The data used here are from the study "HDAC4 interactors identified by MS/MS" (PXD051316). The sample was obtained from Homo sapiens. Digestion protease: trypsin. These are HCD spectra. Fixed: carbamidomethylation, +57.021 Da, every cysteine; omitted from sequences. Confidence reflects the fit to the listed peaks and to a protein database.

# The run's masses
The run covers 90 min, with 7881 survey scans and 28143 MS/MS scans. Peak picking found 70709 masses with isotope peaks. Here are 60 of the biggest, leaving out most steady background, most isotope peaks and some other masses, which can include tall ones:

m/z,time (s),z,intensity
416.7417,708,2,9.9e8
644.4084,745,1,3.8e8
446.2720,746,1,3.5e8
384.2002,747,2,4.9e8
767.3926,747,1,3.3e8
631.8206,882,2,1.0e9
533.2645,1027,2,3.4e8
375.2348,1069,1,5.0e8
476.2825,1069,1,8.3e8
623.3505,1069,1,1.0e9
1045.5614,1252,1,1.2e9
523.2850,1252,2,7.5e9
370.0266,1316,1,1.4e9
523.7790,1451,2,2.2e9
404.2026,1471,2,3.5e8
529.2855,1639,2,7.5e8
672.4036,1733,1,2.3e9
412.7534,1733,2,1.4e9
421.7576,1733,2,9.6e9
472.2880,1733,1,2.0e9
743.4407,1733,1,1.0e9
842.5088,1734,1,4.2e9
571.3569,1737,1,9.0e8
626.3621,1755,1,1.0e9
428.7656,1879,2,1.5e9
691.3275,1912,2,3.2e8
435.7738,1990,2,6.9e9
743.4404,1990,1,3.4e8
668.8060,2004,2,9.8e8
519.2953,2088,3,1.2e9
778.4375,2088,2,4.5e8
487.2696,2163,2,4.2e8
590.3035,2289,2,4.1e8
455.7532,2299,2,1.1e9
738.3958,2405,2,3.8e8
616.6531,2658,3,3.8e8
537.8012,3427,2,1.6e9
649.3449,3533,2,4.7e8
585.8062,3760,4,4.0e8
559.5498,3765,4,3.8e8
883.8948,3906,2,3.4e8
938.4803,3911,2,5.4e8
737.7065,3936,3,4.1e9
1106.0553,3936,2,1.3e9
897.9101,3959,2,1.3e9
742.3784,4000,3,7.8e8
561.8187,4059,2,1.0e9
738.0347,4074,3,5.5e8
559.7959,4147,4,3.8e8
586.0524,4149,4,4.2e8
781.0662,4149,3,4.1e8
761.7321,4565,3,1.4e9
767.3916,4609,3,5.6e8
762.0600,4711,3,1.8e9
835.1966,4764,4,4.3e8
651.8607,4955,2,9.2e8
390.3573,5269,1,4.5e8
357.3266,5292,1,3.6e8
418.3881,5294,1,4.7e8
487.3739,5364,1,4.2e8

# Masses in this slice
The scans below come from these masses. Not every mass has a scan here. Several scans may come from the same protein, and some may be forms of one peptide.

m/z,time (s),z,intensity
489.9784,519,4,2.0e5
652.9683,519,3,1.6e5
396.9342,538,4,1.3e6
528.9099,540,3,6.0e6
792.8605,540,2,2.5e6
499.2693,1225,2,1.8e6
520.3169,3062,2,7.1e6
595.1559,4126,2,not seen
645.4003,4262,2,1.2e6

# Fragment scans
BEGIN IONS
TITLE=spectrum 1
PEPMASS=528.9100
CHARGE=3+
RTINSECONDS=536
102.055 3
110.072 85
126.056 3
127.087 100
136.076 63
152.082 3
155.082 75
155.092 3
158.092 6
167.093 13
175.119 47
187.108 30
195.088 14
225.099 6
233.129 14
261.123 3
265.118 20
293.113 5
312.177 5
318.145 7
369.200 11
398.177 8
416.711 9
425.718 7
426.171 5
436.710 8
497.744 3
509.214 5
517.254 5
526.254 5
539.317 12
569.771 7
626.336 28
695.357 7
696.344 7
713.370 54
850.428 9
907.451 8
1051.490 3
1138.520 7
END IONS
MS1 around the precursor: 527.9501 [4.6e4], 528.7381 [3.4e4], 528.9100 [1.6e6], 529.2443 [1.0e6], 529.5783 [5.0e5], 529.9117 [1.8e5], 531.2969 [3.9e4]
Top candidate: GPYESGSGHSSGLGHR
Confidence: 0.99
Protein: Hornerin (HRNR, Q86YZ3), a common contaminant
Peak identities: a2 at 127.087 | imm(H) at 110.072 | b2 at 155.082 | imm(Y) at 136.076 | y7 at 713.370 | y1 at 175.119 | y6 at 626.336 | int YE-CO at 265.118 | y4-NH3²⁺ at 233.129 | int GH at 195.088 | int GH-CO at 167.093 | y3 at 369.200 | y8 at 850.428 | y8-H2O²⁺ at 416.711 | y9 at 907.451 | y12²⁺ at 569.771 | y8²⁺ at 425.718 | y7-NH3 at 696.344 | b3 at 318.145 | y7-H2O at 695.357 | y1-NH3 at 158.092 | int HS at 225.099 | int YE at 293.113 | y11²⁺ at 526.254 | y2 at 312.177 | y11-H2O²⁺ at 517.254 | imm(E) at 102.055 | int PY at 261.123 | y10²⁺ at 497.744

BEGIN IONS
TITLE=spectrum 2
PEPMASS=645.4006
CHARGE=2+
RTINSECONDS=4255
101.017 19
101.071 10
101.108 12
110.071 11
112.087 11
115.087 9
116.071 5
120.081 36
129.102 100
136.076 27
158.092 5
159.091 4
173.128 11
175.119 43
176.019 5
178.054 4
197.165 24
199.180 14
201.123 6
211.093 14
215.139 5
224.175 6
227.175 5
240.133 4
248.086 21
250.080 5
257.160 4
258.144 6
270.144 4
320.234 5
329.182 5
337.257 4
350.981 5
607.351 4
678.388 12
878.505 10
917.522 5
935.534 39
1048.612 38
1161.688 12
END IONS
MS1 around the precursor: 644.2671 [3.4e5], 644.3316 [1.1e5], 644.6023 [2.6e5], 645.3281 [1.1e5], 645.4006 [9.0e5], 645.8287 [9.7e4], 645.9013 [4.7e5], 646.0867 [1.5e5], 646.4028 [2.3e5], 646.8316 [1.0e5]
Top candidate: KLLGSLASVFVR
Confidence: 0.99
Protein: Histone deacetylase 4 (HDAC4, P56524)
Peak identities: y1 at 175.119 | y9 at 935.534 | y10 at 1048.612 | imm(F) at 120.081 | int LL-CO at 199.180 | a1 at 101.108 | y6 at 678.388 | y11 at 1161.688 | int SL-CO at 173.128 | imm(R-NH3) at 112.087 | y8 at 878.505 | int SL at 201.123 | int LGS at 258.144 | b2-H2O at 224.175 | y1-NH3 at 158.092 | int LL at 227.175 | int GSLA at 329.182 | y9-H2O at 917.522 | y2-NH3 at 257.160 | b3-H2O at 337.257 | int LGS-H2O at 240.133 | y5 at 607.351

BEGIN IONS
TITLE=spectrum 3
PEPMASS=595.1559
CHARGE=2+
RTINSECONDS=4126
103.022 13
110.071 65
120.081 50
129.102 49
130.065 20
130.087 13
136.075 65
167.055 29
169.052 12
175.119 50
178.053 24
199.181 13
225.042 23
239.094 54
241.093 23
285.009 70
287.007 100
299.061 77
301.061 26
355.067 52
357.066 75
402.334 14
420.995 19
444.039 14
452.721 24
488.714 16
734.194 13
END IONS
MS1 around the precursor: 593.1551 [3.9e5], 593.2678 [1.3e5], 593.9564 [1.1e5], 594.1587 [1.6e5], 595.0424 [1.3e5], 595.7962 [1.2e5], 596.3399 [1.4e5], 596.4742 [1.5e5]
Top candidate: no confident match

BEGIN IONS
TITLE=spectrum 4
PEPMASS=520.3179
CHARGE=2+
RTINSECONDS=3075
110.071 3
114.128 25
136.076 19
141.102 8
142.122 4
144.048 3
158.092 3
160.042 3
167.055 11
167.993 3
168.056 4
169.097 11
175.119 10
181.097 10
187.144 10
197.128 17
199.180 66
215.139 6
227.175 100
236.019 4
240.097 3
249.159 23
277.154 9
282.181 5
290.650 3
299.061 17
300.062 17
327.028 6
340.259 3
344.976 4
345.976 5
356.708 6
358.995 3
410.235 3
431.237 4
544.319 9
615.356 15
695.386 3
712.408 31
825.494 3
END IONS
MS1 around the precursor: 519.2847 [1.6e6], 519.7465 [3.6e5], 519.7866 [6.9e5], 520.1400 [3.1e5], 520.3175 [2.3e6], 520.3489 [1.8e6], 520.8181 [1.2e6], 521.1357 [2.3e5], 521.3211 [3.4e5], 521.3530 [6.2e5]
Top candidate: LTLPALQQR
Confidence: 0.99
Protein: Histone deacetylase 4 (HDAC4, P56524)
Peak identities: y6 at 712.408 | b2-H2O at 197.128 | y5 at 615.356 | y1 at 175.119 | a2 at 187.144 | y4 at 544.319 | b2 at 215.139 | y6²⁺ at 356.708 | int LPA at 282.181 | y3 at 431.237 | y7 at 825.494 | y6-NH3 at 695.386 | y1-NH3 at 158.092

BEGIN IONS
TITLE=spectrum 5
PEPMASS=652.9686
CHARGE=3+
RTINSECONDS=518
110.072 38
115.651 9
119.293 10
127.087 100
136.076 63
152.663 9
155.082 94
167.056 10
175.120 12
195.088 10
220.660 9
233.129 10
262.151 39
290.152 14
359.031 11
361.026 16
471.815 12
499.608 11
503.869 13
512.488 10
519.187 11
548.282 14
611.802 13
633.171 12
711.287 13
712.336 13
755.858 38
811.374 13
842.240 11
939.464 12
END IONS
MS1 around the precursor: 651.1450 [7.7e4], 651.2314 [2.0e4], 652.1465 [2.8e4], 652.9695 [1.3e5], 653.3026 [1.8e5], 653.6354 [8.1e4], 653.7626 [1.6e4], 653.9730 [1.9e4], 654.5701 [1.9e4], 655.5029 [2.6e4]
Compared with scan 1, this peptide measures about 372.18 Da heavier. Shared peaks include that scan's b2 and y1. Moved by the same mass, divided by the ion's charge: that scan's y8²⁺ to 611.802 (y11²⁺ here), y11²⁺ to 712.336 (y14²⁺ here), y12²⁺ to 755.858 (y15²⁺ here).
Top candidate: GPYESGSGHSSGLGHRESR
Confidence: 0.90
Protein: Hornerin (HRNR, Q86YZ3), a common contaminant
Peak identities: a2 at 127.087 | b2 at 155.082 | imm(Y) at 136.076 | y2 at 262.151 | imm(H) at 110.072 | y15²⁺ at 755.858 | a3 at 290.152 | y14²⁺ at 712.336 | y16-H2O²⁺ at 811.374 | y11²⁺ at 611.802 | y1 at 175.120 | int GH at 195.088

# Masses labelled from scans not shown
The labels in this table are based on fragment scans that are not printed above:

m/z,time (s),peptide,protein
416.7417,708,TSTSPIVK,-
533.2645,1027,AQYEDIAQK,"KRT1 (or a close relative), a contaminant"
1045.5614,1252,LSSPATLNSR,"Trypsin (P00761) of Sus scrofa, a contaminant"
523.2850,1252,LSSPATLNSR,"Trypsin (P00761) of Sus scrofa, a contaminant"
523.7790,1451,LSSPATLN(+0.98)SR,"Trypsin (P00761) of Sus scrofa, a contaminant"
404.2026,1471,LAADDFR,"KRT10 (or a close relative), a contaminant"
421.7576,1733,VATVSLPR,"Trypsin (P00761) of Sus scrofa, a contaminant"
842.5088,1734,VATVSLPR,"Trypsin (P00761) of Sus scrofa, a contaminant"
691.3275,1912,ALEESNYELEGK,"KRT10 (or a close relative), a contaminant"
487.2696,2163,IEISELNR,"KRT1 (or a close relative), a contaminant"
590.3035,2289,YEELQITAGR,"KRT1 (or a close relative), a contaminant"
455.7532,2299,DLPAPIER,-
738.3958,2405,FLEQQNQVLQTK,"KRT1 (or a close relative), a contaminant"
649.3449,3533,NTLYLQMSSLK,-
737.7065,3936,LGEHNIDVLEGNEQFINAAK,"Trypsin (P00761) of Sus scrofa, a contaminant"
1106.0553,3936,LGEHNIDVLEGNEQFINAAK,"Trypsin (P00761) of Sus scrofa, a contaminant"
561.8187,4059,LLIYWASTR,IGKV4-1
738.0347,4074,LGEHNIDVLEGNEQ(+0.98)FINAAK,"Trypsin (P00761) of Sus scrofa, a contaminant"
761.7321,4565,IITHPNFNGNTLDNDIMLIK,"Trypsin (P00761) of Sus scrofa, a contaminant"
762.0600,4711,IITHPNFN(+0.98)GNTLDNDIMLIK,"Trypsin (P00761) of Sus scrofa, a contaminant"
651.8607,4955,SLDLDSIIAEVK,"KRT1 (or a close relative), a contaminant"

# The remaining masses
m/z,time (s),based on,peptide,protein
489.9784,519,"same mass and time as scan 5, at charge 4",GPYESGSGHSSGLGHRESR,"HRNR, a contaminant"
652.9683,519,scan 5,GPYESGSGHSSGLGHRESR,"HRNR, a contaminant"
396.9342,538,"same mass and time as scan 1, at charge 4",GPYESGSGHSSGLGHR,"HRNR, a contaminant"
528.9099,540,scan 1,GPYESGSGHSSGLGHR,"HRNR, a contaminant"
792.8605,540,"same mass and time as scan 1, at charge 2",GPYESGSGHSSGLGHR,"HRNR, a contaminant"
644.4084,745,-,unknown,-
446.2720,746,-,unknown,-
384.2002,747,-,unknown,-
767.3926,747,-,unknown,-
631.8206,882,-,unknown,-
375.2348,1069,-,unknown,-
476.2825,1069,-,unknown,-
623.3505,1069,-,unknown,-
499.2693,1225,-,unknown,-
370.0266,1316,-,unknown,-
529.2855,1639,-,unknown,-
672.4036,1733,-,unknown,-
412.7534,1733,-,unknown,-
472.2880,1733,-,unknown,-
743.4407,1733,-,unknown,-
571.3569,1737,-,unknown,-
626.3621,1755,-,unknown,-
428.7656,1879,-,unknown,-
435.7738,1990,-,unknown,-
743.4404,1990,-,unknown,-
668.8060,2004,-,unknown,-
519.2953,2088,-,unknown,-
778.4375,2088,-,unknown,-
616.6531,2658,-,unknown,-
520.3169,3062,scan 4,LTLPALQQR,HDAC4
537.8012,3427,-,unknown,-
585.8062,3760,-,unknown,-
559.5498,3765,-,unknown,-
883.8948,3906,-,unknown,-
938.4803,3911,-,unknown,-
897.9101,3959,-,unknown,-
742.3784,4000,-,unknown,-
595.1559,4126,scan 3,unknown,-
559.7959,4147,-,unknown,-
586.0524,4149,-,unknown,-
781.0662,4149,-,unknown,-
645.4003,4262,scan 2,KLLGSLASVFVR,HDAC4
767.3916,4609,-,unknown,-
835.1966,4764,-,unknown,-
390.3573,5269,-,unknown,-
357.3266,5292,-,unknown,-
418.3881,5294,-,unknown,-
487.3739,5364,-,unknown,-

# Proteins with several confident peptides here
- Scans 1 and 5: 2 peptides of Hornerin (HRNR, Q86YZ3), a common contaminant. These scans cover residues 1038-1056 of its 2850 residues.
- Scans 2 and 4: 2 peptides of Histone deacetylase 4 (HDAC4, P56524). These scans cover residues 376-384 and 737-748 of its 1084 residues.